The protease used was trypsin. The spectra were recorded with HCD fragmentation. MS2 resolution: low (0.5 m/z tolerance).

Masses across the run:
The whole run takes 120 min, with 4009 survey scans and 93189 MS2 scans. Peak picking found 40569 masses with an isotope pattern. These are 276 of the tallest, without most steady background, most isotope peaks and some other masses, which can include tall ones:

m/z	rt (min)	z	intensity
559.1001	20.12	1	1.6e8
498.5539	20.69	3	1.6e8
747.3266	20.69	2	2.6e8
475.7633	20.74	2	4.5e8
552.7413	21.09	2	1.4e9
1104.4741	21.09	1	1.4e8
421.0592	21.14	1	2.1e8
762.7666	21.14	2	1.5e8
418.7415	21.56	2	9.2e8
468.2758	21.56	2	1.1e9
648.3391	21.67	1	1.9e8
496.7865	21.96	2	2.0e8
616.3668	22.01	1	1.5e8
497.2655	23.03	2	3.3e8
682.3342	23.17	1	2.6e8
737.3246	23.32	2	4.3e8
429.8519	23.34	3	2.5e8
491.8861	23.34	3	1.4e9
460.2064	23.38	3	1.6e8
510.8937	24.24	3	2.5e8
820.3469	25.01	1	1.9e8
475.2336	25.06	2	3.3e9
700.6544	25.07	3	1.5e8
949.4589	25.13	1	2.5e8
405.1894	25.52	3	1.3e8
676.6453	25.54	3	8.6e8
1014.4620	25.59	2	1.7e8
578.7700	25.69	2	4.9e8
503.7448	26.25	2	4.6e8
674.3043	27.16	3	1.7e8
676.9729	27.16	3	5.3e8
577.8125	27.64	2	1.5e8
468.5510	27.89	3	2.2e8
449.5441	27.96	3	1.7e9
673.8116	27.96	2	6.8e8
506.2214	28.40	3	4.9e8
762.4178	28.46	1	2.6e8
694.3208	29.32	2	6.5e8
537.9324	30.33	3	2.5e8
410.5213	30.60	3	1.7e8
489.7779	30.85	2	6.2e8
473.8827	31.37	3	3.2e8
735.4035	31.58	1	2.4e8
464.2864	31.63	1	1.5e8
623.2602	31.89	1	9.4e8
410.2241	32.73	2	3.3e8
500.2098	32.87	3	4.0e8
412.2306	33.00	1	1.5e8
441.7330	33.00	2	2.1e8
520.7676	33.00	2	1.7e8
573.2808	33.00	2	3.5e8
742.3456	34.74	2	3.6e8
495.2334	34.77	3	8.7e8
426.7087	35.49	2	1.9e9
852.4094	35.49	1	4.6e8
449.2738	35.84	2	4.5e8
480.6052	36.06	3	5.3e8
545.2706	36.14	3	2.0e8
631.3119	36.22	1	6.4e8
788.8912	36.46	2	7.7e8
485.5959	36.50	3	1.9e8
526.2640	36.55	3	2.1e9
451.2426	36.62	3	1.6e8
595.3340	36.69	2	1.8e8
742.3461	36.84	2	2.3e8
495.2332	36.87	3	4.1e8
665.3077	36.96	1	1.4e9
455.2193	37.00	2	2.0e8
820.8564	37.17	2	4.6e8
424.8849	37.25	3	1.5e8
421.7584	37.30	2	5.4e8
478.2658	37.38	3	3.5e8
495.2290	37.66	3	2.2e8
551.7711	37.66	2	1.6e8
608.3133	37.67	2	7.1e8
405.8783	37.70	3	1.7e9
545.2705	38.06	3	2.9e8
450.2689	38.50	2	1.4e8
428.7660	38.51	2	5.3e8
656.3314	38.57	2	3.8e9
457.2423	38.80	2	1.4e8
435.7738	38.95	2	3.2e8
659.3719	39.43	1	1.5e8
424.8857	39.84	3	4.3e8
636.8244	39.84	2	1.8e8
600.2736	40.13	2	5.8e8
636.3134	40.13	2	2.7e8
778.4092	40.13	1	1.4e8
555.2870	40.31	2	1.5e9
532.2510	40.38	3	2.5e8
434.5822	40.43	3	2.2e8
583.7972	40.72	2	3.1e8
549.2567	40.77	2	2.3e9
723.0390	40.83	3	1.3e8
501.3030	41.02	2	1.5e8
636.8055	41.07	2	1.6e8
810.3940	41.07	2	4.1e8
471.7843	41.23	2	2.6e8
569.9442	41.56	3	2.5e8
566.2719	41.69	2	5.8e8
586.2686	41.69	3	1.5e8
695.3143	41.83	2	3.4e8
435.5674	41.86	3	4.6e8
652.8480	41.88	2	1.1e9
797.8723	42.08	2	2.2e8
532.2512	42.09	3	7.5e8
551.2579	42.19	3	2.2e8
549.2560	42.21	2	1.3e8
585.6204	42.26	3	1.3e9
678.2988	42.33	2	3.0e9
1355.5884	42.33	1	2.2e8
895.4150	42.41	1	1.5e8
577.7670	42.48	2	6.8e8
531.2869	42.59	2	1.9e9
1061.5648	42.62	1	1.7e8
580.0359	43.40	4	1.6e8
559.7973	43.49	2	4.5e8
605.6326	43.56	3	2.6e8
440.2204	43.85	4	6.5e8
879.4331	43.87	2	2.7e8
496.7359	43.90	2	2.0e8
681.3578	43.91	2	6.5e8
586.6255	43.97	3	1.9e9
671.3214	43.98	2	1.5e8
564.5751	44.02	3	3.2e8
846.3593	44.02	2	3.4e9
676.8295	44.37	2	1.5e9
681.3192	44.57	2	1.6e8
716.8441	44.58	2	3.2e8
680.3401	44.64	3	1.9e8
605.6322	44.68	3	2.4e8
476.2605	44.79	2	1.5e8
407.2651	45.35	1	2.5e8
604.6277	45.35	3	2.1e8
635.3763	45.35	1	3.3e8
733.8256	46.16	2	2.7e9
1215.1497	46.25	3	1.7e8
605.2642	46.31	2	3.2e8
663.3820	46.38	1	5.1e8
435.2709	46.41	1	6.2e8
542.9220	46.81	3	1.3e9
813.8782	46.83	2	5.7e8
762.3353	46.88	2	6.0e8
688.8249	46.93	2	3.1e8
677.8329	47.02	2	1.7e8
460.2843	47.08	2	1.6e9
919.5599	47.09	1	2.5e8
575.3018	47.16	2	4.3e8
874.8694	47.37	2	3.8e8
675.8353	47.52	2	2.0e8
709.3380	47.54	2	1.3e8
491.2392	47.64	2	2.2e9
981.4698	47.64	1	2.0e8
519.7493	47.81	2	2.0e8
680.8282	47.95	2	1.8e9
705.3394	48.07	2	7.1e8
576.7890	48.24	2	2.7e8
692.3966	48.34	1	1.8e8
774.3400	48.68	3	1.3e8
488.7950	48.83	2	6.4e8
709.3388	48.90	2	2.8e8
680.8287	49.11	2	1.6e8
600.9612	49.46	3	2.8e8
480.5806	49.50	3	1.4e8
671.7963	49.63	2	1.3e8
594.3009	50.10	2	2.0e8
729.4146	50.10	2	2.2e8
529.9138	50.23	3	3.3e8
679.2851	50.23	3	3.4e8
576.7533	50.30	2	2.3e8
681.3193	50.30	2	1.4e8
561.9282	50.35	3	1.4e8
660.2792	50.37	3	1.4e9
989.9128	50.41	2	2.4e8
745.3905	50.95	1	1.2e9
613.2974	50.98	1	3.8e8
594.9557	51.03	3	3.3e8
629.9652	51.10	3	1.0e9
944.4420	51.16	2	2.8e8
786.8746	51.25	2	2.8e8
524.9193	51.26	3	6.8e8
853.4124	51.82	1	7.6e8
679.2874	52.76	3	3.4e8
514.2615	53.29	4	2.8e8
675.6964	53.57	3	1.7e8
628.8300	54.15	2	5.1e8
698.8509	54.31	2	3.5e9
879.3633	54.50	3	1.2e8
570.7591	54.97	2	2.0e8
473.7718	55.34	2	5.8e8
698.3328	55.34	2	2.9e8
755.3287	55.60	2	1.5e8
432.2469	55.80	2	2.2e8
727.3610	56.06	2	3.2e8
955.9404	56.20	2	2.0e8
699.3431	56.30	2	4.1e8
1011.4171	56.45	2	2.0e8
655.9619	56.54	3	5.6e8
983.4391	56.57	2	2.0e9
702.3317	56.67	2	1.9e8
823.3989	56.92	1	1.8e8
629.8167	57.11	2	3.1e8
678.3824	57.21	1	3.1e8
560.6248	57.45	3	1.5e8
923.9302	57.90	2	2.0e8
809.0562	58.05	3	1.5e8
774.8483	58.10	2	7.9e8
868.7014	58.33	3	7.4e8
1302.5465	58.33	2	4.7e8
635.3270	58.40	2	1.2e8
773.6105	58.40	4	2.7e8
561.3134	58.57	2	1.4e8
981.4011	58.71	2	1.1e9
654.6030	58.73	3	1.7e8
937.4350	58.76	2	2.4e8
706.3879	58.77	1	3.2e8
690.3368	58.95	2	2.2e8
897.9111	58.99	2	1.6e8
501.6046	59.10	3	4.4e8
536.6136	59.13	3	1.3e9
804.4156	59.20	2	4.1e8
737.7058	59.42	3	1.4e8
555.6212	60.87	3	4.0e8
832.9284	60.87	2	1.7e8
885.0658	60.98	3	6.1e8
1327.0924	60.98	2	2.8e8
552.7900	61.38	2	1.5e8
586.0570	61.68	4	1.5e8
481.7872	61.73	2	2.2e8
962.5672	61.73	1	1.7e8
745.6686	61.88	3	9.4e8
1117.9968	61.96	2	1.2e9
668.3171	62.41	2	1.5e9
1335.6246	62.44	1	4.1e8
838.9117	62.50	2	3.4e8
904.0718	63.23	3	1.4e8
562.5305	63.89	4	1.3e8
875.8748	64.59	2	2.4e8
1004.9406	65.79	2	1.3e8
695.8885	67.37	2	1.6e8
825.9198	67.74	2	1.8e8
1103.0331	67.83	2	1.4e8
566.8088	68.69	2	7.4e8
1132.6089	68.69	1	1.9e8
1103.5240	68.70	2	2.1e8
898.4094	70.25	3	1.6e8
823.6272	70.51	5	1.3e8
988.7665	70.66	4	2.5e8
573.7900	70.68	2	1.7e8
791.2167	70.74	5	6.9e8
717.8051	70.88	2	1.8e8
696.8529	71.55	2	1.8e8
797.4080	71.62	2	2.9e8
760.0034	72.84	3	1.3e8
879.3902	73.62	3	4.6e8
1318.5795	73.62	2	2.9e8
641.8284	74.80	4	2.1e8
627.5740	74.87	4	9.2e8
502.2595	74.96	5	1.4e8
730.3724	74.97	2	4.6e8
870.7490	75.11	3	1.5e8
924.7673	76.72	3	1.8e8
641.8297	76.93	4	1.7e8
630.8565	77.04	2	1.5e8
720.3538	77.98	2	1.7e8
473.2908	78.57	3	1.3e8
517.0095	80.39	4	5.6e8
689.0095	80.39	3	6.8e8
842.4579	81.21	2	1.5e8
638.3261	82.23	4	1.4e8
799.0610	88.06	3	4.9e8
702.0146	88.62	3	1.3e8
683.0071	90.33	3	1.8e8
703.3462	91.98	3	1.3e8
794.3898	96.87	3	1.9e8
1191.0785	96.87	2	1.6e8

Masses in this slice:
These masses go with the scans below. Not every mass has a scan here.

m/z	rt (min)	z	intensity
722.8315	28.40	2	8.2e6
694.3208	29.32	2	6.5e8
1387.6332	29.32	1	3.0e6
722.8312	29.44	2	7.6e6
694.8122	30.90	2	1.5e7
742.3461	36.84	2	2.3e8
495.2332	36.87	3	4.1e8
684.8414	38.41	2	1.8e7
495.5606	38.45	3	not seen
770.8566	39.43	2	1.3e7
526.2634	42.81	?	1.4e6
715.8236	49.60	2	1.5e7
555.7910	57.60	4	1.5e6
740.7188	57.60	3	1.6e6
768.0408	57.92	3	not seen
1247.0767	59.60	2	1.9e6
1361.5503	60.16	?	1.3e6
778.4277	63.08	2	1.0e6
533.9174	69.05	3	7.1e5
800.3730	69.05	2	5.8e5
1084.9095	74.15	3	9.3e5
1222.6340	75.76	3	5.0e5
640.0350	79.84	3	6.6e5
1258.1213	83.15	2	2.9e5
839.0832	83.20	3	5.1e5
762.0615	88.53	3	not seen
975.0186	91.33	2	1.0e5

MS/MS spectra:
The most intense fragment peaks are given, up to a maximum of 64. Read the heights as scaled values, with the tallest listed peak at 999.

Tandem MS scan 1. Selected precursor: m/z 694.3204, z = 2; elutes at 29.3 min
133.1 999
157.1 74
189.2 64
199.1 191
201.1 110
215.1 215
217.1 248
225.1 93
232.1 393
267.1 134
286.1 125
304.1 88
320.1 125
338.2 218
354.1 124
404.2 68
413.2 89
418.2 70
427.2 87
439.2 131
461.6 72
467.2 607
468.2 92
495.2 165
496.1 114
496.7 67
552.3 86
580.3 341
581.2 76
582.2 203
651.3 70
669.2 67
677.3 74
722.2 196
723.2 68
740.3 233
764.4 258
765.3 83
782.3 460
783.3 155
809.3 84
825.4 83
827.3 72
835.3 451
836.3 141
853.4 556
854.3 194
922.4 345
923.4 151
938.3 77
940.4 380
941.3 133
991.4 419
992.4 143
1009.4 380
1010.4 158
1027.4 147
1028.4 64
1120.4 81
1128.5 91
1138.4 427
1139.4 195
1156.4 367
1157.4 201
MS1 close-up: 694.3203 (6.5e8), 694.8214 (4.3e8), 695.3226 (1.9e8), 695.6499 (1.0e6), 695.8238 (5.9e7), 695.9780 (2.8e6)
Peptide: ISHELDSASSEVN
How sure: almost certain, 99%
Interpreted peaks:
m/z 133.1: y1
m/z 467.2: b4
m/z 853.4: b8
m/z 782.3: b7
m/z 835.3: b8-H2O
m/z 1138.4: b11-H2O
m/z 232.1: y2
m/z 1009.4: b10-H2O
m/z 940.4: b9
m/z 1156.4: b11
m/z 922.4: b9-H2O
m/z 580.3: b5
m/z 764.4: b7-H2O
m/z 338.2: b3
m/z 215.1: y2-NH3
m/z 1157.4: b11 isotope
m/z 1139.4: b11-H2O isotope
m/z 854.3: b8 isotope
m/z 1010.4: b10-H2O isotope
m/z 783.3: b7 isotope
m/z 923.4: b9-H2O isotope
m/z 1027.4: b10
m/z 836.3: b8-H2O isotope
m/z 941.3: b9 isotope
m/z 439.2: a4
m/z 320.1: b3-H2O
m/z 201.1: b2
m/z 468.2: b4 isotope
m/z 1128.5: a11
m/z 427.2: b8 2+
m/z 552.3: a5
m/z 825.4: a8
m/z 765.3: b7-H2O isotope
m/z 581.2: b5 isotope
m/z 677.3: b6-H2O
m/z 418.2: b8-H2O 2+
m/z 1028.4: b10 isotope

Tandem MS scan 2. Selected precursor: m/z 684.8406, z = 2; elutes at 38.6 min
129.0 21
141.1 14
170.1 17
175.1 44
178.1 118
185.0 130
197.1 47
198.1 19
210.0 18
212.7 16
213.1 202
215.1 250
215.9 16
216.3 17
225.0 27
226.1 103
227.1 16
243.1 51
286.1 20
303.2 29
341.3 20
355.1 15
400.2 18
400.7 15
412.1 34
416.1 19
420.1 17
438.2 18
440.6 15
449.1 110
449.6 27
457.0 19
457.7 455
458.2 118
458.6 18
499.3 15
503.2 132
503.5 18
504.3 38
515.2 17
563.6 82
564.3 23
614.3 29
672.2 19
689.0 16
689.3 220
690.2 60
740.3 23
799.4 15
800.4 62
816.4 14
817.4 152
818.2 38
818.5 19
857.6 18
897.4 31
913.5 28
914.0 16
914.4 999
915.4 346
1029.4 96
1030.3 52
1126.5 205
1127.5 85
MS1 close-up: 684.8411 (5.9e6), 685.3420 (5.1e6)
Peptide: ELPDPQE(cam)SIQR
How sure: highly likely, 90%
Interpreted peaks:
m/z 914.4: y7
m/z 457.7: y7 2+
m/z 915.4: y7 isotope
m/z 215.1: a2
m/z 689.3: y5
m/z 1126.5: y9
m/z 817.4: y6
m/z 503.2: y4
m/z 226.1: b2-NH3
m/z 1029.4: y8
m/z 1127.5: y9 isotope
m/z 563.6: y9 2+
m/z 800.4: y6-NH3
m/z 690.2: y5 isotope
m/z 1030.3: y8 isotope
m/z 243.1: b2
m/z 175.1: y1
m/z 818.2: y6 isotope
m/z 897.4: y7-NH3
m/z 303.2: y2
m/z 225.0: b2-H2O

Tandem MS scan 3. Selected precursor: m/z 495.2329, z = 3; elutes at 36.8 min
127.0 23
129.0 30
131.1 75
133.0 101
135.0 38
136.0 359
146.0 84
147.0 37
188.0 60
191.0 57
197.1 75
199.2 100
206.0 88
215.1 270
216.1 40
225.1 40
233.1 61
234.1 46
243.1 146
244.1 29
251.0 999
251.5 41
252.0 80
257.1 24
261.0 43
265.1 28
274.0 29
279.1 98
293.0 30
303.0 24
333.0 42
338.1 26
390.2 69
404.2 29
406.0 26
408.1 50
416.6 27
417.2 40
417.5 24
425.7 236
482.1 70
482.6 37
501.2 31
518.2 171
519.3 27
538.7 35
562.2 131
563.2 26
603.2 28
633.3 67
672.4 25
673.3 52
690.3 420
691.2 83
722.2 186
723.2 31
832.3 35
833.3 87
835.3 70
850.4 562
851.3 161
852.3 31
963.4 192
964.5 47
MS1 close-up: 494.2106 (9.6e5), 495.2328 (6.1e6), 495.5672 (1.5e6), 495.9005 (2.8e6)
Peptide: DYELLC(cam)GDNTRK
How sure: almost certain, 99%
Interpreted peaks:
m/z 251.0: a2
m/z 850.4: y7
m/z 690.3: y6
m/z 136.0: Y immonium
m/z 425.7: y7 2+
m/z 963.4: y8
m/z 518.2: y4
m/z 279.1: b2
m/z 833.3: b7-H2O or y7-NH3
m/z 691.2: y6 isotope
m/z 390.2: b3-H2O
m/z 633.3: y5
m/z 673.3: y6-NH3
m/z 408.1: b3
m/z 964.5: y8 isotope
m/z 832.3: y7-H2O
m/z 538.7: y9 2+
m/z 129.0: y1-H2O
m/z 404.2: y3
m/z 519.3: y4 isotope
m/z 672.4: y6-H2O

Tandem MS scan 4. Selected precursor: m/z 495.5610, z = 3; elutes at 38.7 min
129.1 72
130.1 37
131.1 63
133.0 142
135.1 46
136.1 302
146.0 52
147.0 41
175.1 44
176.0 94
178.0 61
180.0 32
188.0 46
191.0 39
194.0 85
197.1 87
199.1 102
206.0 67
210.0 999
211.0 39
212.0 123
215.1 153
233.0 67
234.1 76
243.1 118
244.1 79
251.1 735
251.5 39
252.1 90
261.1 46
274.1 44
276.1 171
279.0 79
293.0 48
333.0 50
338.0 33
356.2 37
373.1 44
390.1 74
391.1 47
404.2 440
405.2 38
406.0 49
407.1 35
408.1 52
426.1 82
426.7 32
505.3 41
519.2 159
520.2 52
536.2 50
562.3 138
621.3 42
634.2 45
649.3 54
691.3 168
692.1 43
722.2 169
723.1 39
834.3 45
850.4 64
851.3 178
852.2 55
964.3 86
Compared with scan 3, the neutral mass is about 0.98 Da heavier. The peaks in common include scan 3's b2, b3 and y3.
Peptide: DYELLC(cam)GDN(deam)TRK
How sure: almost certain, 98%
Interpreted peaks:
m/z 251.1: a2
m/z 404.2: y3
m/z 136.1: Y immonium
m/z 851.3: y7 or b7
m/z 691.3: y6
m/z 519.2: y4
m/z 964.3: y8
m/z 426.1: y7 2+ or b7 2+
m/z 279.0: b2
m/z 390.1: b3-H2O
m/z 129.1: y1-H2O
m/z 408.1: b3
m/z 520.2: y4 isotope
m/z 692.1: y6 isotope
m/z 405.2: y3 isotope

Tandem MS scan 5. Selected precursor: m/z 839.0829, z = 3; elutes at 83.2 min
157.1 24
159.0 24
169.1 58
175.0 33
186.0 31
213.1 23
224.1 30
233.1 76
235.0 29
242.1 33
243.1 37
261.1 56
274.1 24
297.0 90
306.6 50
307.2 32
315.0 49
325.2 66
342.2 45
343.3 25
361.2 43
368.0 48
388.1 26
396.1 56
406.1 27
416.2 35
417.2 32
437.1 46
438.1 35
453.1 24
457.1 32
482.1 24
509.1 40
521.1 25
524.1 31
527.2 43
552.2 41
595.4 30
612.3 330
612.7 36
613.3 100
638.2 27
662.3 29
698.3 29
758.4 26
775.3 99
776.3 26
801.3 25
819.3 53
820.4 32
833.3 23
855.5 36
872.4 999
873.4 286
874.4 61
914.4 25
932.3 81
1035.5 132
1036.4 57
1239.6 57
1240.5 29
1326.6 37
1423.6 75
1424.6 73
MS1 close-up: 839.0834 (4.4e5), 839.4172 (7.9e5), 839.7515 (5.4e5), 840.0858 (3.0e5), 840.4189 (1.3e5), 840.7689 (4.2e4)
Peptide: EGQVLEYLC(cam)PSGFYPYPVQIR
How sure: almost certain, 99%
Interpreted peaks:
m/z 872.4: y7
m/z 612.3: y5
m/z 873.4: y7 isotope
m/z 1035.5: y8
m/z 775.3: y6
m/z 297.0: b3-H2O
m/z 932.3: b8
m/z 1423.6: y12
m/z 1424.6: y12 isotope
m/z 1036.4: y8 isotope
m/z 1239.6: y10
m/z 396.1: b4-H2O
m/z 819.3: b7
m/z 306.6: y5 2+
m/z 315.0: b3
m/z 527.2: b5
m/z 1326.6: y11
m/z 416.2: y3
m/z 175.0: y1
m/z 820.4: b7 isotope
m/z 1240.5: y10 isotope
m/z 638.2: b6-H2O
m/z 776.3: y6 isotope
m/z 388.1: y6 2+
m/z 758.4: y6-NH3
m/z 914.4: b8-H2O
m/z 801.3: b7-H2O
m/z 157.1: y1-H2O
m/z 159.0: a2

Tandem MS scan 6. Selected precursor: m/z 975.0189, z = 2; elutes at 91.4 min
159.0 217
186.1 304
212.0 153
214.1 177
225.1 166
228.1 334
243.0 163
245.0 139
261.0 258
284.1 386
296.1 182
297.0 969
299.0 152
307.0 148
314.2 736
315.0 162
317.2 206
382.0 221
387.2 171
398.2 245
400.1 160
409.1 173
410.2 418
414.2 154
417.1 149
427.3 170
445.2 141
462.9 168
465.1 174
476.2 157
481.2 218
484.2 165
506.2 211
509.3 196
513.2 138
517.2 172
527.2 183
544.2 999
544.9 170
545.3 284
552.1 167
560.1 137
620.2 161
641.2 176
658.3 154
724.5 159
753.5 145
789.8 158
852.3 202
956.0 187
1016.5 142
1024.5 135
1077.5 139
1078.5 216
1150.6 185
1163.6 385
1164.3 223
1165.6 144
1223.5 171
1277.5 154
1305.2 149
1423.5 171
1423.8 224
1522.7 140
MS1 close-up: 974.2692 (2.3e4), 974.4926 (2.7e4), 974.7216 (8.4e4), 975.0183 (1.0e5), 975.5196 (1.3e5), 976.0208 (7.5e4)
Peptide: QGQIVFIFSSALNPWNK
How sure: almost certain, 99%
Interpreted peaks:
m/z 544.2: y4
m/z 297.0: b3-NH3
m/z 314.2: b3
m/z 410.2: b4-NH3
m/z 1163.6: y10
m/z 186.1: b2
m/z 261.0: y2
m/z 1423.8: y12
m/z 159.0: W immonium
m/z 509.3: b5-NH3
m/z 1150.6: a11
m/z 296.1: b3-H2O
m/z 427.3: b4
m/z 658.3: y5
m/z 1016.5: y9
m/z 1522.7: y13

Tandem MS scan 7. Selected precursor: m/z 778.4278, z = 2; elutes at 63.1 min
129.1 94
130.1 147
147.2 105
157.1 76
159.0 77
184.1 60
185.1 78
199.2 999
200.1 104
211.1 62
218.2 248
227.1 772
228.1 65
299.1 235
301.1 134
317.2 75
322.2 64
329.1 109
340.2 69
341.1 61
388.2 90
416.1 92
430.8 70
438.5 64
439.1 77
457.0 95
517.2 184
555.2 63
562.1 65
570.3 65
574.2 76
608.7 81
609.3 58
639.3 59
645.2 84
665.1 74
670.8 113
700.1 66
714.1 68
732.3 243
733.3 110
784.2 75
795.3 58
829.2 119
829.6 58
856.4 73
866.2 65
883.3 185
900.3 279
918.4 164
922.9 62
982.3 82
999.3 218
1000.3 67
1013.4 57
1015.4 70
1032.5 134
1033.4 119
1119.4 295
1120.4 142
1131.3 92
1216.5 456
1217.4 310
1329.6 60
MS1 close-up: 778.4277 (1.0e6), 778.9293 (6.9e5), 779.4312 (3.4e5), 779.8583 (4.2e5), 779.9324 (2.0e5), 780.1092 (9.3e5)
Peptide: LLLPSNWSQEAVAK
How sure: almost certain, 99%
Interpreted peaks:
m/z 199.2: a2
m/z 227.1: b2
m/z 1216.5: y11
m/z 1217.4: y11 isotope
m/z 1119.4: y10
m/z 900.3: y8-H2O
m/z 218.2: y2
m/z 732.3: y7
m/z 299.1: y3-H2O
m/z 517.2: y5
m/z 918.4: y8
m/z 130.1: y1-NH3
m/z 1120.4: y10 isotope
m/z 1032.5: y9
m/z 733.3: y7 isotope
m/z 147.2: y1
m/z 129.1: y1-H2O
m/z 388.2: y4
m/z 645.2: y6
m/z 608.7: y11 2+
m/z 159.0: W immonium
m/z 317.2: y3
m/z 1015.4: y9-NH3
m/z 340.2: b3
m/z 322.2: b3-H2O
m/z 1329.6: y12

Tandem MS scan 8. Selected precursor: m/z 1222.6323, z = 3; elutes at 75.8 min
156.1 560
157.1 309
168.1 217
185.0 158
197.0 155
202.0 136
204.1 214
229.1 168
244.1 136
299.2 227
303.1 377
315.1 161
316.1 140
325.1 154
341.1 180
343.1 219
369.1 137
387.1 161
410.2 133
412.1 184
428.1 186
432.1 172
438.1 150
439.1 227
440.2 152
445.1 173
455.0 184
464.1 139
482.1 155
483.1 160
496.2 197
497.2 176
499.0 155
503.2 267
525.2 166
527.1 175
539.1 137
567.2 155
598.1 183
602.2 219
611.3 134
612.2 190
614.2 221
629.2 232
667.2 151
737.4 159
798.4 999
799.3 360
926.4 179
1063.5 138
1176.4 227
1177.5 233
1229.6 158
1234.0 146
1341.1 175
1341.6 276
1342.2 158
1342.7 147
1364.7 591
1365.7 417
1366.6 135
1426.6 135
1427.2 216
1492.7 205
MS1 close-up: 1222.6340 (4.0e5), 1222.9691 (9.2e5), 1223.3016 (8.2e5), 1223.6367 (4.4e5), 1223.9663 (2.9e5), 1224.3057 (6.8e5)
Peptide: AISNNEADAVTLDGGLVYEAGLKPNNLKPVVAEFH
How sure: highly likely, 90%
Interpreted peaks:
m/z 798.4: y7
m/z 1364.7: y12
m/z 156.1: y1
m/z 1365.7: y12 isotope
m/z 303.1: y2
m/z 799.3: y7 isotope
m/z 1341.6: y25 2+
m/z 503.2: y4
m/z 629.2: b6
m/z 602.2: y5
m/z 1492.7: y13
m/z 612.2: b6-NH3
m/z 926.4: y8
m/z 432.1: y3
m/z 483.1: b5-NH3
m/z 185.0: b2
m/z 1234.0: y23 2+
m/z 1063.5: y19 2+
m/z 369.1: b4-NH3
m/z 244.1: a3
m/z 611.3: b6-H2O

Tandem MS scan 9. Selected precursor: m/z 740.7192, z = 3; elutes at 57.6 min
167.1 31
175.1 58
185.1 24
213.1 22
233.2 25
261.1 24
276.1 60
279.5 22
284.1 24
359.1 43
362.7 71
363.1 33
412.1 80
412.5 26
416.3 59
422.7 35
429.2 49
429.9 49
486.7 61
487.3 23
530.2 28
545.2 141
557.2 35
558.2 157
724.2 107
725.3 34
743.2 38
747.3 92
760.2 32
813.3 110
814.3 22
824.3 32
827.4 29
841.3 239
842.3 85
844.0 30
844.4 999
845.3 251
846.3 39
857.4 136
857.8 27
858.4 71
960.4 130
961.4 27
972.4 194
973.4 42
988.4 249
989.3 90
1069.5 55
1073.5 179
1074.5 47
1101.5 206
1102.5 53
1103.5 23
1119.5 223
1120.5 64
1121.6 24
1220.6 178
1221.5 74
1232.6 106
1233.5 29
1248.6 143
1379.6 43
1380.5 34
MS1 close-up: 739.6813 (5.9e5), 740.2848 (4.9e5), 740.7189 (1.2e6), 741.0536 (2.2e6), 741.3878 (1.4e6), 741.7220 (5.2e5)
Peptide: RSDAQPSVFLFKPSDEQLR
How sure: almost certain, 99%
Interpreted peaks:
m/z 844.4: y7
m/z 845.3: y7 isotope
m/z 988.4: b9
m/z 841.3: b8
m/z 1119.5: y9
m/z 1101.5: b10
m/z 972.4: y8
m/z 1220.6: a11
m/z 558.2: b5
m/z 1248.6: b11
m/z 545.2: y4
m/z 813.3: a8
m/z 724.2: b7-H2O
m/z 1232.6: y10
m/z 747.3: y6
m/z 989.3: b9 isotope
m/z 842.3: b8 isotope
m/z 412.1: b4-H2O
m/z 1120.5: y9 isotope
m/z 416.3: y3
m/z 175.1: y1
m/z 359.1: b3
m/z 1379.6: y11
m/z 973.4: y8 isotope
m/z 422.7: y7 2+
m/z 1380.5: y11 isotope
m/z 824.3: b8-NH3
m/z 1233.5: y10 isotope
m/z 827.4: y7-NH3
m/z 530.2: a5
m/z 279.5: b5 2+

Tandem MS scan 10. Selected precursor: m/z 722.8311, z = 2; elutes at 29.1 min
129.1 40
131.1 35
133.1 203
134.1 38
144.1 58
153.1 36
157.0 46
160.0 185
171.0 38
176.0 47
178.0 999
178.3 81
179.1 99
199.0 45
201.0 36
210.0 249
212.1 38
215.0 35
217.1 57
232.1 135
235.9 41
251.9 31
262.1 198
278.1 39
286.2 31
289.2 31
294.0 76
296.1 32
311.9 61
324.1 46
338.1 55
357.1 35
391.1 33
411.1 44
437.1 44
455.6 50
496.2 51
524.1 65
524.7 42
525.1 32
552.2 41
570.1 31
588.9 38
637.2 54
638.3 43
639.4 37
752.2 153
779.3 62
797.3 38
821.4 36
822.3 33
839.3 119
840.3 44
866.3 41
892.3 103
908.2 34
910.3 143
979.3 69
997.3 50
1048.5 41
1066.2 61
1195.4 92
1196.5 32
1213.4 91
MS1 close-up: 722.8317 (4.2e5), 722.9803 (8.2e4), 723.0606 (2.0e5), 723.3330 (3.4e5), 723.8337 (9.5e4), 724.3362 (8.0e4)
Peptide: ISHE(cam)LDSASSEVN
How sure: about even, 45%
Next best: ISH(cam)ELDSASSEVN [less likely, 15%]; (cam)-ISHELDSASSEVN [less likely, 10%]
The peaks do not settle the modification site.
Interpreted peaks for the leading candidate:
m/z 133.1: y1
m/z 752.2: b6
m/z 910.3: b8
m/z 232.1: y2
m/z 839.3: b7
m/z 892.3: b8-H2O
m/z 1195.4: b11-H2O
m/z 1213.4: b11
m/z 979.3: b9-H2O
m/z 524.1: b4
m/z 338.1: b3
m/z 637.2: b5
m/z 496.2: a4
m/z 997.3: b9
m/z 840.3: b7 isotope
m/z 201.0: b2
m/z 821.4: b7-H2O
m/z 215.0: y2-NH3
m/z 1196.5: b11-H2O isotope

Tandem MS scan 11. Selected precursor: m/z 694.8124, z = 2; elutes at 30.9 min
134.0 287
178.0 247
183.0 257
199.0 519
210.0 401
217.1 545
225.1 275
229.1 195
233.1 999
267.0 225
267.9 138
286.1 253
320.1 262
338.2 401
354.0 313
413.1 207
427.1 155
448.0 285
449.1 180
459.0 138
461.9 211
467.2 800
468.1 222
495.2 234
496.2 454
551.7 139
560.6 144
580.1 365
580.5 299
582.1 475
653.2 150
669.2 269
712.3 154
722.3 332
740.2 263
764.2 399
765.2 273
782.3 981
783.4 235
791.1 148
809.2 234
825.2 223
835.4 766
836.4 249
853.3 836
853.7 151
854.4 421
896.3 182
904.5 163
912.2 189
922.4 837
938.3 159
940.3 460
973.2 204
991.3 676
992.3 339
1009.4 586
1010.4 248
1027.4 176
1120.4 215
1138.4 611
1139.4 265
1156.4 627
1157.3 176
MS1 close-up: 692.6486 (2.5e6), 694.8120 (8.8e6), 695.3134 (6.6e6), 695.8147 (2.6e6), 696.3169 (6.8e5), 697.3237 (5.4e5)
Compared with scan 1, this peptide measures about 0.98 Da heavier. Shared peaks include scan 1's b4, b5, b7, b8, b8 2+, b9, b10 and b11.
Peptide: ISHELDSASSEVN(deam)
How sure: almost certain, 99%
Interpreted peaks:
m/z 233.1: y2
m/z 782.3: b7
m/z 922.4: y9
m/z 853.3: b8
m/z 467.2: b4
m/z 1156.4: b11
m/z 1009.4: b10-H2O
m/z 940.3: b9
m/z 338.2: b3
m/z 580.1: b5
m/z 134.0: y1
m/z 320.1: b3-H2O
m/z 183.0: b2-H2O
m/z 1010.4: b10-H2O isotope
m/z 783.4: b7 isotope
m/z 809.2: y8
m/z 468.1: b4 isotope
m/z 1157.3: b11 isotope
m/z 1027.4: b10
m/z 427.1: b8 2+

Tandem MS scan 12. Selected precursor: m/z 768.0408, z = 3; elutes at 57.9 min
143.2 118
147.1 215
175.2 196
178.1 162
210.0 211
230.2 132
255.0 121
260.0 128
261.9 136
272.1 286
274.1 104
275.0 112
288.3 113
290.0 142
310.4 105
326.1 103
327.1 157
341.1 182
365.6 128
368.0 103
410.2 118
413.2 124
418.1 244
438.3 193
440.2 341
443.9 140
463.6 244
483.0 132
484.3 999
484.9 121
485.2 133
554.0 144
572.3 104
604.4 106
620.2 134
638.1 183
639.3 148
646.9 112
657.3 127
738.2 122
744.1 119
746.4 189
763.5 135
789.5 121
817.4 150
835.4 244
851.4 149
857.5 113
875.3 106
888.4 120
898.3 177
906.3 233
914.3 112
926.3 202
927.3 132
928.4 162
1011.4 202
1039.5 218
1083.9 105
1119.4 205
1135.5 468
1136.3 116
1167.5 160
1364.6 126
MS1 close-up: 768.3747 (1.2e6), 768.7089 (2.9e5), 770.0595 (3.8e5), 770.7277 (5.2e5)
Peptide: DRPAPTQC(cam)LQTQC(cam)FDPLVR
How sure: almost certain, 99%
Interpreted peaks:
m/z 484.3: y4
m/z 1135.5: y9
m/z 440.2: b4
m/z 272.1: b2
m/z 463.6: b8 2+
m/z 906.3: y7
m/z 1039.5: b9
m/z 926.3: b8
m/z 175.2: y1
m/z 746.4: y6
m/z 341.1: a3
m/z 898.3: a8
m/z 1167.5: b10
m/z 927.3: b8 isotope
m/z 255.0: b2-NH3
m/z 888.4: y7-H2O
m/z 274.1: y2

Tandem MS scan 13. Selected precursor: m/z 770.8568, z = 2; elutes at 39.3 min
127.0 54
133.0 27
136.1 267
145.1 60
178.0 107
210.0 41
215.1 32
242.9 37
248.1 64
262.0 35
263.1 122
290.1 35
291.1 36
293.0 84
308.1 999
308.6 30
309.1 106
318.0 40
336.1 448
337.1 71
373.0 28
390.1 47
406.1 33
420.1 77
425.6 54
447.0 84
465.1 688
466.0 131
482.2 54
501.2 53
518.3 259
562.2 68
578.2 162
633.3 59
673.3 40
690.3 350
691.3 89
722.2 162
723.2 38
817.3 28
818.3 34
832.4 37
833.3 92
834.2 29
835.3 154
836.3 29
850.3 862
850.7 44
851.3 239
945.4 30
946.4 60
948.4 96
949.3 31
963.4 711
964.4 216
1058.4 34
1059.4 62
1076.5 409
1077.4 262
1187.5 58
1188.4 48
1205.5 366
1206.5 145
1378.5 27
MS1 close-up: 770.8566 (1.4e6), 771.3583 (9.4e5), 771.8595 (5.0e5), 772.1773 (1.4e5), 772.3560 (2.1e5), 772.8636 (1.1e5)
Peptide: D(cam)YELLC(cam)GDNTRK
How sure: less likely, 35%
Next best: (cam)-DYELLC(cam)GDNTRK [less likely, 30%]
The peaks do not settle the modification site.
Interpreted peaks for the leading candidate:
m/z 308.1: a2
m/z 850.3: y7
m/z 963.4: y8
m/z 465.1: b3
m/z 336.1: b2
m/z 1076.5: y9
m/z 1205.5: y10
m/z 690.3: y6
m/z 136.1: Y immonium
m/z 1077.4: y9 isotope
m/z 518.3: y4
m/z 851.3: b6
m/z 964.4: y8 isotope
m/z 578.2: b4
m/z 1206.5: y10 isotope
m/z 466.0: b3 isotope
m/z 833.3: b6-H2O
m/z 691.3: b5
m/z 447.0: b3-H2O
m/z 1059.4: y9-NH3
m/z 946.4: y8-NH3
m/z 145.1: a1
m/z 633.3: y5
m/z 1187.5: y10-H2O
m/z 425.6: y7 2+
m/z 482.2: y8 2+
m/z 501.2: y4-NH3
m/z 318.0: b2-H2O
m/z 832.4: y7-H2O
m/z 1058.4: y9-H2O
m/z 945.4: y8-H2O
m/z 834.2: b6-H2O isotope

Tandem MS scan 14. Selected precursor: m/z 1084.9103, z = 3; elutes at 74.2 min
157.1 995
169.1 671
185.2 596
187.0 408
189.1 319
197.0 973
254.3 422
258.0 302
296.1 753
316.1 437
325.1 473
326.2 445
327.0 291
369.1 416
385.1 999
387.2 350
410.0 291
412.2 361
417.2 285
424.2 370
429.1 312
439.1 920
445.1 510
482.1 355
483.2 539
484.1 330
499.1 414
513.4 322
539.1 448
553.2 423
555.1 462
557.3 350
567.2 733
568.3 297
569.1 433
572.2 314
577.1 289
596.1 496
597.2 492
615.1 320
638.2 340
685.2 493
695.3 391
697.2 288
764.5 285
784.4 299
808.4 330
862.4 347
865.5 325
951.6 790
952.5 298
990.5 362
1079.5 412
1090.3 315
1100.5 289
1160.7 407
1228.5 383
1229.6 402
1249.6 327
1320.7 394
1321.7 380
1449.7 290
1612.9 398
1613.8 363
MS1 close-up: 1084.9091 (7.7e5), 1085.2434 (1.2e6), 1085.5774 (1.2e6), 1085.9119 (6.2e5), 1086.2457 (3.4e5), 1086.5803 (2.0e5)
Against scan 8, the neutral mass is about 413.17 Da lighter. The peaks in common include scan 8's b2. Moved by the same mass: that scan's y5 to 189.1 (y2 here), y7 to 385.1 (y4 here), y8 to 513.4 (y5 here), y12 to 951.6 (y9 here), y13 to 1079.5 (y10 here).
Peptide: AISNNEADAVTLDGGLVYEAGLKPNNLKPVVA
How sure: highly likely, 90%
Interpreted peaks:
m/z 385.1: y4
m/z 157.1: a2
m/z 951.6: y9
m/z 185.2: b2
m/z 1079.5: y10
m/z 1612.9: y15
m/z 1320.7: y13
m/z 1321.7: y13 isotope
m/z 1613.8: y15 isotope
m/z 1249.6: y12
m/z 513.4: y5
m/z 189.1: y2
m/z 952.5: y9 isotope
m/z 1449.7: y14

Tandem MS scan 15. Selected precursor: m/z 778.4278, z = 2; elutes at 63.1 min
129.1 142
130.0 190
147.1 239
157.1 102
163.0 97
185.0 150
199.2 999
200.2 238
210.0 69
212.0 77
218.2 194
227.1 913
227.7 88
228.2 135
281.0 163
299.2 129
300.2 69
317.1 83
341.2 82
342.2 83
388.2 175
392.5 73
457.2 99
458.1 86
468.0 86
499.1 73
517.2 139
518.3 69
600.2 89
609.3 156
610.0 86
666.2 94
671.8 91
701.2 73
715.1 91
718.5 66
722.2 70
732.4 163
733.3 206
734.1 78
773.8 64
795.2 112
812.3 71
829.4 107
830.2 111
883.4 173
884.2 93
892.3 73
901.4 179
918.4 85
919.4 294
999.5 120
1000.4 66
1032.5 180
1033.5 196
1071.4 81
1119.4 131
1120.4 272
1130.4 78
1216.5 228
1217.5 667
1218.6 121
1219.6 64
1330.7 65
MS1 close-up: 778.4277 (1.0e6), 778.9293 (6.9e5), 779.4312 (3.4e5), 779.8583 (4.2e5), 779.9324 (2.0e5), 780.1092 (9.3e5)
The same precursor as scan 7 and at about the same time. The peaks in common include that scan's y3, y4, y5, y7, y8, y9, y10 and y11.
Peptide: LLLPSNWSQEAVAK
How sure: almost certain, 99%
Interpreted peaks:
m/z 199.2: a2
m/z 227.1: b2
m/z 147.1: y1
m/z 1216.5: y11
m/z 218.2: y2
m/z 130.0: y1-NH3
m/z 1032.5: y9
m/z 901.4: y8-NH3
m/z 388.2: y4
m/z 732.4: y7
m/z 129.1: y1-H2O
m/z 517.2: y5
m/z 1119.4: y10
m/z 299.2: y3-H2O
m/z 918.4: y8
m/z 317.1: y3
m/z 722.2: y13 2+

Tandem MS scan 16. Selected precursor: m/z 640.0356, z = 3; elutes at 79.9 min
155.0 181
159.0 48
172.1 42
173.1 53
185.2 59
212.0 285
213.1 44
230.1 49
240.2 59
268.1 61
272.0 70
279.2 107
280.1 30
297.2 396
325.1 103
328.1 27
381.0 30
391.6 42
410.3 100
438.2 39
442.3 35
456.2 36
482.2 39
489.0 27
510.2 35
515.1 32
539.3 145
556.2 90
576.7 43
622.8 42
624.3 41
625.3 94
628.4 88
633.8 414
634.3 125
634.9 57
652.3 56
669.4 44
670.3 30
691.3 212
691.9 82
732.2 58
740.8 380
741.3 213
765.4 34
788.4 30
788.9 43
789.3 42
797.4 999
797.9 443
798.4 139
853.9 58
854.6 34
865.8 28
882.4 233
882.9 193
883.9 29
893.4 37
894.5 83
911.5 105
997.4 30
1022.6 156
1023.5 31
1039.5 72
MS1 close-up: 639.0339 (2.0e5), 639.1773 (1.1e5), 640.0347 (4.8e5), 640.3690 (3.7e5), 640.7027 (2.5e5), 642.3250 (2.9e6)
Peptide: GPGILVDNIQELIGARPR
How sure: almost certain, 99%
Interpreted peaks:
m/z 797.4: y14 2+
m/z 633.8: y11 2+
m/z 740.8: y13 2+
m/z 212.0: b3
m/z 882.4: y16 2+
m/z 691.3: y12 2+
m/z 155.0: b2
m/z 539.3: y5-NH3
m/z 911.5: y8
m/z 325.1: b4
m/z 410.3: y3-H2O or a5
m/z 556.2: y5
m/z 894.5: y8-NH3
m/z 1039.5: y9
m/z 272.0: y2
m/z 853.9: y15 2+
m/z 669.4: y6
m/z 576.7: y10 2+
m/z 391.6: y7 2+
m/z 482.2: y4-NH3
m/z 438.2: b5
m/z 893.4: y8-H2O
m/z 456.2: y8 2+
m/z 765.4: y7-NH3

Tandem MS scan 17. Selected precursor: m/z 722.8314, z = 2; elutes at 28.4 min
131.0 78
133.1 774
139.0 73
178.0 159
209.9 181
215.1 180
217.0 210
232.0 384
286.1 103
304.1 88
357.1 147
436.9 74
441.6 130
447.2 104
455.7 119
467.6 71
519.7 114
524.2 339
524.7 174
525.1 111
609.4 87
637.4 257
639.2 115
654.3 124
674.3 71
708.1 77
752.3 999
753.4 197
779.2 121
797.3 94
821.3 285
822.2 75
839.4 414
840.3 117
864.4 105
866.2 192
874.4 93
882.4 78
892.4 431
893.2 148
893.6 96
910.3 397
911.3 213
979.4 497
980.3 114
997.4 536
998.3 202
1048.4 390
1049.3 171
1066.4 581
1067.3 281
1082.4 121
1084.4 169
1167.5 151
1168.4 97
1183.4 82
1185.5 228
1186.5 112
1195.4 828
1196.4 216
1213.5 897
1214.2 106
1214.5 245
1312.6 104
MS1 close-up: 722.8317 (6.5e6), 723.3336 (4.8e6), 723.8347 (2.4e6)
Peptide: ISH(cam)ELDSASSEVN
How sure: about even, 45%
Next best: ISHE(cam)LDSASSEVN [less likely, 25%]
The peaks do not settle the modification site.
Interpreted peaks for the leading candidate:
m/z 752.3: b6
m/z 1213.5: b11
m/z 1195.4: b11-H2O
m/z 133.1: y1
m/z 1066.4: b10-H2O
m/z 997.4: b9
m/z 979.4: b9-H2O
m/z 892.4: b8-H2O
m/z 839.4: b7
m/z 910.3: b8
m/z 232.0: y2
m/z 524.2: b4
m/z 821.3: b7-H2O
m/z 1067.3: b10-H2O isotope
m/z 637.4: b5
m/z 1185.5: a11
m/z 1196.4: b11-H2O isotope
m/z 911.3: b8 isotope
m/z 998.3: b9 isotope
m/z 753.4: b6 isotope
m/z 215.1: y2-NH3
m/z 1084.4: b10
m/z 893.2: b8-H2O isotope
m/z 455.7: b8 2+
m/z 840.3: b7 isotope
m/z 980.3: b9-H2O isotope
m/z 1312.6: b12
m/z 609.4: a5
m/z 882.4: a8
m/z 822.2: b7-H2O isotope

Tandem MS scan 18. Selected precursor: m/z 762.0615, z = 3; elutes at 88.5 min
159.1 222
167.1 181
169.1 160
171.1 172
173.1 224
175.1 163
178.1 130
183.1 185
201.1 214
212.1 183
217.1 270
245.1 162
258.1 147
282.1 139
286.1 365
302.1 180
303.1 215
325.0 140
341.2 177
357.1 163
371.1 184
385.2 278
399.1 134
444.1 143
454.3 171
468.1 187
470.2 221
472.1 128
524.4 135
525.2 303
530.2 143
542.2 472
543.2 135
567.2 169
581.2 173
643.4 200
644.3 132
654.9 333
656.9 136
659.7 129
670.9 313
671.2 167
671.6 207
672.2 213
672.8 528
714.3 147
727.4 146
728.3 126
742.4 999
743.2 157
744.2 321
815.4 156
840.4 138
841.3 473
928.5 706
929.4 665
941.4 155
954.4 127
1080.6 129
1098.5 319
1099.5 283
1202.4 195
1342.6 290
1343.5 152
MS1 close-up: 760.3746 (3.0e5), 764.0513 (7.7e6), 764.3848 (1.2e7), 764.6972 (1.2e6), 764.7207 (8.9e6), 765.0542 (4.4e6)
Peptide: IGDLVSIDQPFGLSVAEYGFR picked at isotope +1
How sure: almost certain, 99%
Interpreted peaks:
m/z 742.4: y6
m/z 928.5: y8
m/z 841.3: y7
m/z 542.2: y4
m/z 286.1: b3
m/z 1098.5: y10
m/z 525.2: y4-NH3
m/z 1342.6: y12
m/z 470.2: a5
m/z 171.1: b2
m/z 567.2: b6-H2O
m/z 671.2: y5
m/z 175.1: y1
m/z 743.2: y6 isotope
m/z 941.4: b9
m/z 1343.5: y12 isotope
m/z 258.1: a3
m/z 543.2: y4 isotope
m/z 399.1: b4

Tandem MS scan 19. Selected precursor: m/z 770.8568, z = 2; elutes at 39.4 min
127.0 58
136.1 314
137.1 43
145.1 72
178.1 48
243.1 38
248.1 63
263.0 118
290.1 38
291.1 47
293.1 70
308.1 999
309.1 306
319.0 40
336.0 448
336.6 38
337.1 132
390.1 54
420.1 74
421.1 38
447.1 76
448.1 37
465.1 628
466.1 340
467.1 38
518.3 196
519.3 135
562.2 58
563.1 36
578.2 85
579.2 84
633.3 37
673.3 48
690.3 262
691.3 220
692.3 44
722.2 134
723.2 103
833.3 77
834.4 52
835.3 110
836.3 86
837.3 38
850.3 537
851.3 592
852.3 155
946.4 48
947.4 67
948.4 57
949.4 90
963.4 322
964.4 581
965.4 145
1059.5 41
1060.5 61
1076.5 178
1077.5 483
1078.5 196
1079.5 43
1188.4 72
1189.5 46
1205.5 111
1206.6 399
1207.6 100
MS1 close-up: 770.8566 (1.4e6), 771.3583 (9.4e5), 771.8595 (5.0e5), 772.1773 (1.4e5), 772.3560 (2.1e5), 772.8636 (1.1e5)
Against scan 3, the neutral mass is about 57.02 Da heavier. Recurring here: scan 3's y4, y5, y6, y7 and y8. Shifted by that mass: scan 3's b2 to 336.0, b3 to 465.1.
Peptide: D(cam)YELLC(cam)GDNTRK
How sure: about even, 50%
Next best: (cam)-DYELLC(cam)GDNTRK [less likely, 5%]
The peaks do not settle the modification site.
Interpreted peaks for the leading candidate:
m/z 308.1: a2
m/z 465.1: b3
m/z 851.3: b6
m/z 850.3: y7
m/z 336.0: b2
m/z 963.4: y8
m/z 136.1: Y immonium
m/z 690.3: y6
m/z 691.3: b5
m/z 518.3: y4
m/z 1076.5: y9
m/z 852.3: b6 isotope
m/z 1205.5: y10
m/z 578.2: b4
m/z 447.1: b3-H2O
m/z 145.1: a1
m/z 946.4: y8-NH3
m/z 692.3: b5 isotope
m/z 1059.5: y9-NH3
m/z 319.0: b2-NH3
m/z 633.3: y5

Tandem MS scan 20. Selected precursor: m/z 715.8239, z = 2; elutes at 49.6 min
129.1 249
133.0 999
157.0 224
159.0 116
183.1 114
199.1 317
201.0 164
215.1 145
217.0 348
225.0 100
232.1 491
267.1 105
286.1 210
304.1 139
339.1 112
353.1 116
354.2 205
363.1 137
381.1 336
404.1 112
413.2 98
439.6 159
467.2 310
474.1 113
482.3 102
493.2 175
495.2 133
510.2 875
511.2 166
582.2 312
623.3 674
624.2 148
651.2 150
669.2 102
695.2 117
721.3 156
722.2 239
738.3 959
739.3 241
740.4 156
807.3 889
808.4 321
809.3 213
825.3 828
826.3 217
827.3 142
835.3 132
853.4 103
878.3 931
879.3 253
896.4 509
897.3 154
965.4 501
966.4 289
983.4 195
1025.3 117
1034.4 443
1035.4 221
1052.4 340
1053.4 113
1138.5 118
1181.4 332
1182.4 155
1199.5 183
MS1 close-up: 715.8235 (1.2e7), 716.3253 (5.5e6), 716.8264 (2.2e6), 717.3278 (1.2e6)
Relative to scan 1, the neutral mass is about 43.01 Da heavier. Recurring here: that scan's y1 and y2. Moved by the same mass: that scan's b3 to 381.1, b4 to 510.2, b5 to 623.3, b7 to 825.3, b8 to 896.4.
Peptide: (carb)-ISHELDSASSEVN
How sure: more likely than not, 80%
Interpreted peaks:
m/z 133.0: y1
m/z 738.3: b6
m/z 878.3: b8-H2O
m/z 807.3: b7-H2O
m/z 510.2: b4
m/z 825.3: b7
m/z 623.3: b5
m/z 896.4: b8
m/z 965.4: b9-H2O
m/z 232.1: y2
m/z 1052.4: b10-H2O
m/z 381.1: b3
m/z 1181.4: b11-H2O
m/z 966.4: b9-H2O isotope
m/z 879.3: b8-H2O isotope
m/z 129.1: a1
m/z 739.3: b6 isotope
m/z 157.0: b1
m/z 826.3: b7 isotope
m/z 983.4: b9
m/z 1199.5: b11
m/z 511.2: b4 isotope
m/z 1182.4: b11-H2O isotope
m/z 897.3: b8 isotope
m/z 624.2: b5 isotope
m/z 215.1: y2-NH3
m/z 363.1: b3-H2O
m/z 353.1: a3
m/z 1053.4: b10-H2O isotope
m/z 413.2: b7 2+

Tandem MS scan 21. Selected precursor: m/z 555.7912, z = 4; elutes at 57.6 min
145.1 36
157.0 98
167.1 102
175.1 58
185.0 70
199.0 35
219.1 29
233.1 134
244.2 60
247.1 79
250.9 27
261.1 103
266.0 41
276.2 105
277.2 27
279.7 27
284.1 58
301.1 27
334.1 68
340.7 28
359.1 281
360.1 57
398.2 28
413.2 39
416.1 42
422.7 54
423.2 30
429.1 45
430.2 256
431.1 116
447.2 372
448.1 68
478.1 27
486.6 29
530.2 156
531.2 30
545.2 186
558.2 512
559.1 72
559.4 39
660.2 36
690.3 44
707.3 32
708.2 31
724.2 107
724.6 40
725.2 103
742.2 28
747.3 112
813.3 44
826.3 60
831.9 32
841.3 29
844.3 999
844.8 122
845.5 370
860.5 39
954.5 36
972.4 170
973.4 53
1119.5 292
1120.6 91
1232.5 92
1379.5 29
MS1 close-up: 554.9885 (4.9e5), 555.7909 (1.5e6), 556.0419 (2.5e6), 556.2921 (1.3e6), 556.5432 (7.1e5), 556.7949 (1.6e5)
Same neutral mass as scan 9, in a different charge state and at about the same time. Shared peaks include that scan's y3, y4, y6, y7, y7 2+, y8, y9 and y10.
Peptide: RSDAQPSVFLFKPSDEQLR
How sure: almost certain, 99%
Interpreted peaks:
m/z 844.3: y7
m/z 558.2: b5
m/z 1119.5: y9
m/z 359.1: b3
m/z 430.2: b4
m/z 545.2: y4
m/z 972.4: y8
m/z 530.2: a5
m/z 747.3: y6
m/z 157.0: y1-H2O
m/z 1232.5: y10
m/z 1120.6: y9 isotope
m/z 559.1: b5 isotope
m/z 826.3: y7-H2O
m/z 244.2: b2
m/z 175.1: y1
m/z 360.1: b3 isotope
m/z 422.7: y7 2+
m/z 973.4: y8 isotope
m/z 690.3: y11 2+
m/z 416.1: y3
m/z 413.2: b4-NH3
m/z 660.2: y5
m/z 954.5: y8-H2O
m/z 831.9: y14 2+
m/z 841.3: b8
m/z 742.2: b7
m/z 398.2: y3-H2O
m/z 279.7: b5 2+

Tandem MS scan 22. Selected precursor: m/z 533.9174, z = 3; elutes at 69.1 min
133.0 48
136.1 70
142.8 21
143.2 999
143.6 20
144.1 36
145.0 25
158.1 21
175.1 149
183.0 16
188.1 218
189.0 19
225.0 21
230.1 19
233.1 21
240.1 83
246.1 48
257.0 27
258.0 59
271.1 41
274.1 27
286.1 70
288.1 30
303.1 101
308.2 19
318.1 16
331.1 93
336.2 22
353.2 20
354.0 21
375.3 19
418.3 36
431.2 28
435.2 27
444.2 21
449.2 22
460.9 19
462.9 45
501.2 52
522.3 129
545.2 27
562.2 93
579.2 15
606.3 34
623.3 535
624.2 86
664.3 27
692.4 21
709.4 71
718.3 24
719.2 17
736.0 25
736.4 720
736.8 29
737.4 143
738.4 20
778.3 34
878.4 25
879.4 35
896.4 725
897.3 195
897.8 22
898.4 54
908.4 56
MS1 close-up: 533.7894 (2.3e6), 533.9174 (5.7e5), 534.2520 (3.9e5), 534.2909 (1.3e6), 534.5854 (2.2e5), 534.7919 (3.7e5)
Peptide: HSEFYNLFNC(cam)LR
How sure: highly likely, 90%
Interpreted peaks:
m/z 623.3: y9 2+
m/z 175.1: y1
m/z 562.2: y4
m/z 709.4: y5
m/z 136.1: Y immonium
m/z 501.2: b4
m/z 271.1: y2-NH3
m/z 778.3: b6
m/z 288.1: y2
m/z 431.2: y3-NH3
m/z 664.3: b5
m/z 545.2: y4-NH3
m/z 336.2: b3-H2O
m/z 225.0: b2
m/z 354.0: b3
m/z 158.1: y1-NH3

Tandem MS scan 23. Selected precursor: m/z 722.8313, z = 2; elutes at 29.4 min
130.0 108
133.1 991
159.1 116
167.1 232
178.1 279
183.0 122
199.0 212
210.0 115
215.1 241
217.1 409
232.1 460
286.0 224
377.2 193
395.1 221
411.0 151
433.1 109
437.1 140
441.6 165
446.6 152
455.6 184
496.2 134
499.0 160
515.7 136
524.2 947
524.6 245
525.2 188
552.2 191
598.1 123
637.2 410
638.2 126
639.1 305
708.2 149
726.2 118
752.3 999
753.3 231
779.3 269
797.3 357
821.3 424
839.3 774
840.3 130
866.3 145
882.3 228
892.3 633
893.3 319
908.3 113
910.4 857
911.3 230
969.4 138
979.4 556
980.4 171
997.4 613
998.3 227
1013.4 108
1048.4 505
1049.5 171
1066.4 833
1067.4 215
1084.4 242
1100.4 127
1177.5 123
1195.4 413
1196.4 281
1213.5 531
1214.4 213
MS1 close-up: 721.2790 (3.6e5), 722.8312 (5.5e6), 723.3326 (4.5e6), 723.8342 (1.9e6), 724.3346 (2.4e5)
Relative to scan 1, this peptide measures about 57.02 Da heavier. Shared peaks include scan 1's y1 and y2. Shifted by that mass: scan 1's b3 to 395.1, b4 to 524.2, b5 to 637.2, b7 to 839.3, b8 to 910.4.
Peptide: ISH(cam)ELDSASSEVN
How sure: more likely than not, 65%
Interpreted peaks:
m/z 752.3: b6
m/z 133.1: y1
m/z 524.2: b4
m/z 910.4: b8
m/z 1066.4: b10-H2O
m/z 839.3: b7
m/z 892.3: b8-H2O
m/z 997.4: b9
m/z 979.4: b9-H2O
m/z 1213.5: b11
m/z 232.1: y2
m/z 821.3: b7-H2O
m/z 637.2: b5
m/z 893.3: b8-H2O isotope
m/z 1084.4: b10
m/z 215.1: y2-NH3
m/z 753.3: b6 isotope
m/z 911.3: b8 isotope
m/z 998.3: b9 isotope
m/z 395.1: b3
m/z 1067.4: b10-H2O isotope
m/z 1214.4: b11 isotope
m/z 377.2: b3-H2O
m/z 455.6: b8 2+
m/z 980.4: b9-H2O isotope
m/z 969.4: a9
m/z 496.2: a4
m/z 840.3: b7 isotope
m/z 638.2: b5 isotope
m/z 183.0: b2-H2O

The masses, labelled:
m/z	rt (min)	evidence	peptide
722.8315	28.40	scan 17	ISH(cam)ELDSASSEVN (only a guess)
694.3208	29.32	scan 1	ISHELDSASSEVN
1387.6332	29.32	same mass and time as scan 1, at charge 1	ISHELDSASSEVN
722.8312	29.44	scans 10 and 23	ISH(cam)ELDSASSEVN (uncertain)
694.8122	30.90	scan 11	ISHELDSASSEVN(deam)
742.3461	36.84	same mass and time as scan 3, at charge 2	DYELLC(cam)GDNTRK
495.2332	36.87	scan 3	DYELLC(cam)GDNTRK
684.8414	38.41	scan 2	ELPDPQE(cam)SIQR
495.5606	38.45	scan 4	DYELLC(cam)GDN(deam)TRK
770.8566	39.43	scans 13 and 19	D(cam)YELLC(cam)GDNTRK (uncertain)
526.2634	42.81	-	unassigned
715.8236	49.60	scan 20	(carb)-ISHELDSASSEVN (uncertain)
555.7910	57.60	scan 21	RSDAQPSVFLFKPSDEQLR
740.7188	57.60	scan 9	RSDAQPSVFLFKPSDEQLR
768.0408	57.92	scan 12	DRPAPTQC(cam)LQTQC(cam)FDPLVR
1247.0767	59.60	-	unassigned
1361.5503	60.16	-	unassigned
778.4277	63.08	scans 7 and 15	LLLPSNWSQEAVAK
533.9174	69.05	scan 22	HSEFYNLFNC(cam)LR
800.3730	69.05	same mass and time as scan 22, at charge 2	HSEFYNLFNC(cam)LR
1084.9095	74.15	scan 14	AISNNEADAVTLDGGLVYEAGLKPNNLKPVVA
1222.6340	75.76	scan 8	AISNNEADAVTLDGGLVYEAGLKPNNLKPVVAEFH
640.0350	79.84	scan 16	GPGILVDNIQELIGARPR
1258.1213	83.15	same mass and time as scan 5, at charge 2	EGQVLEYLC(cam)PSGFYPYPVQIR
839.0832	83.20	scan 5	EGQVLEYLC(cam)PSGFYPYPVQIR
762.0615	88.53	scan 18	IGDLVSIDQPFGLSVAEYGFR picked at isotope +1
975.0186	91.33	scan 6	QGQIVFIFSSALNPWNK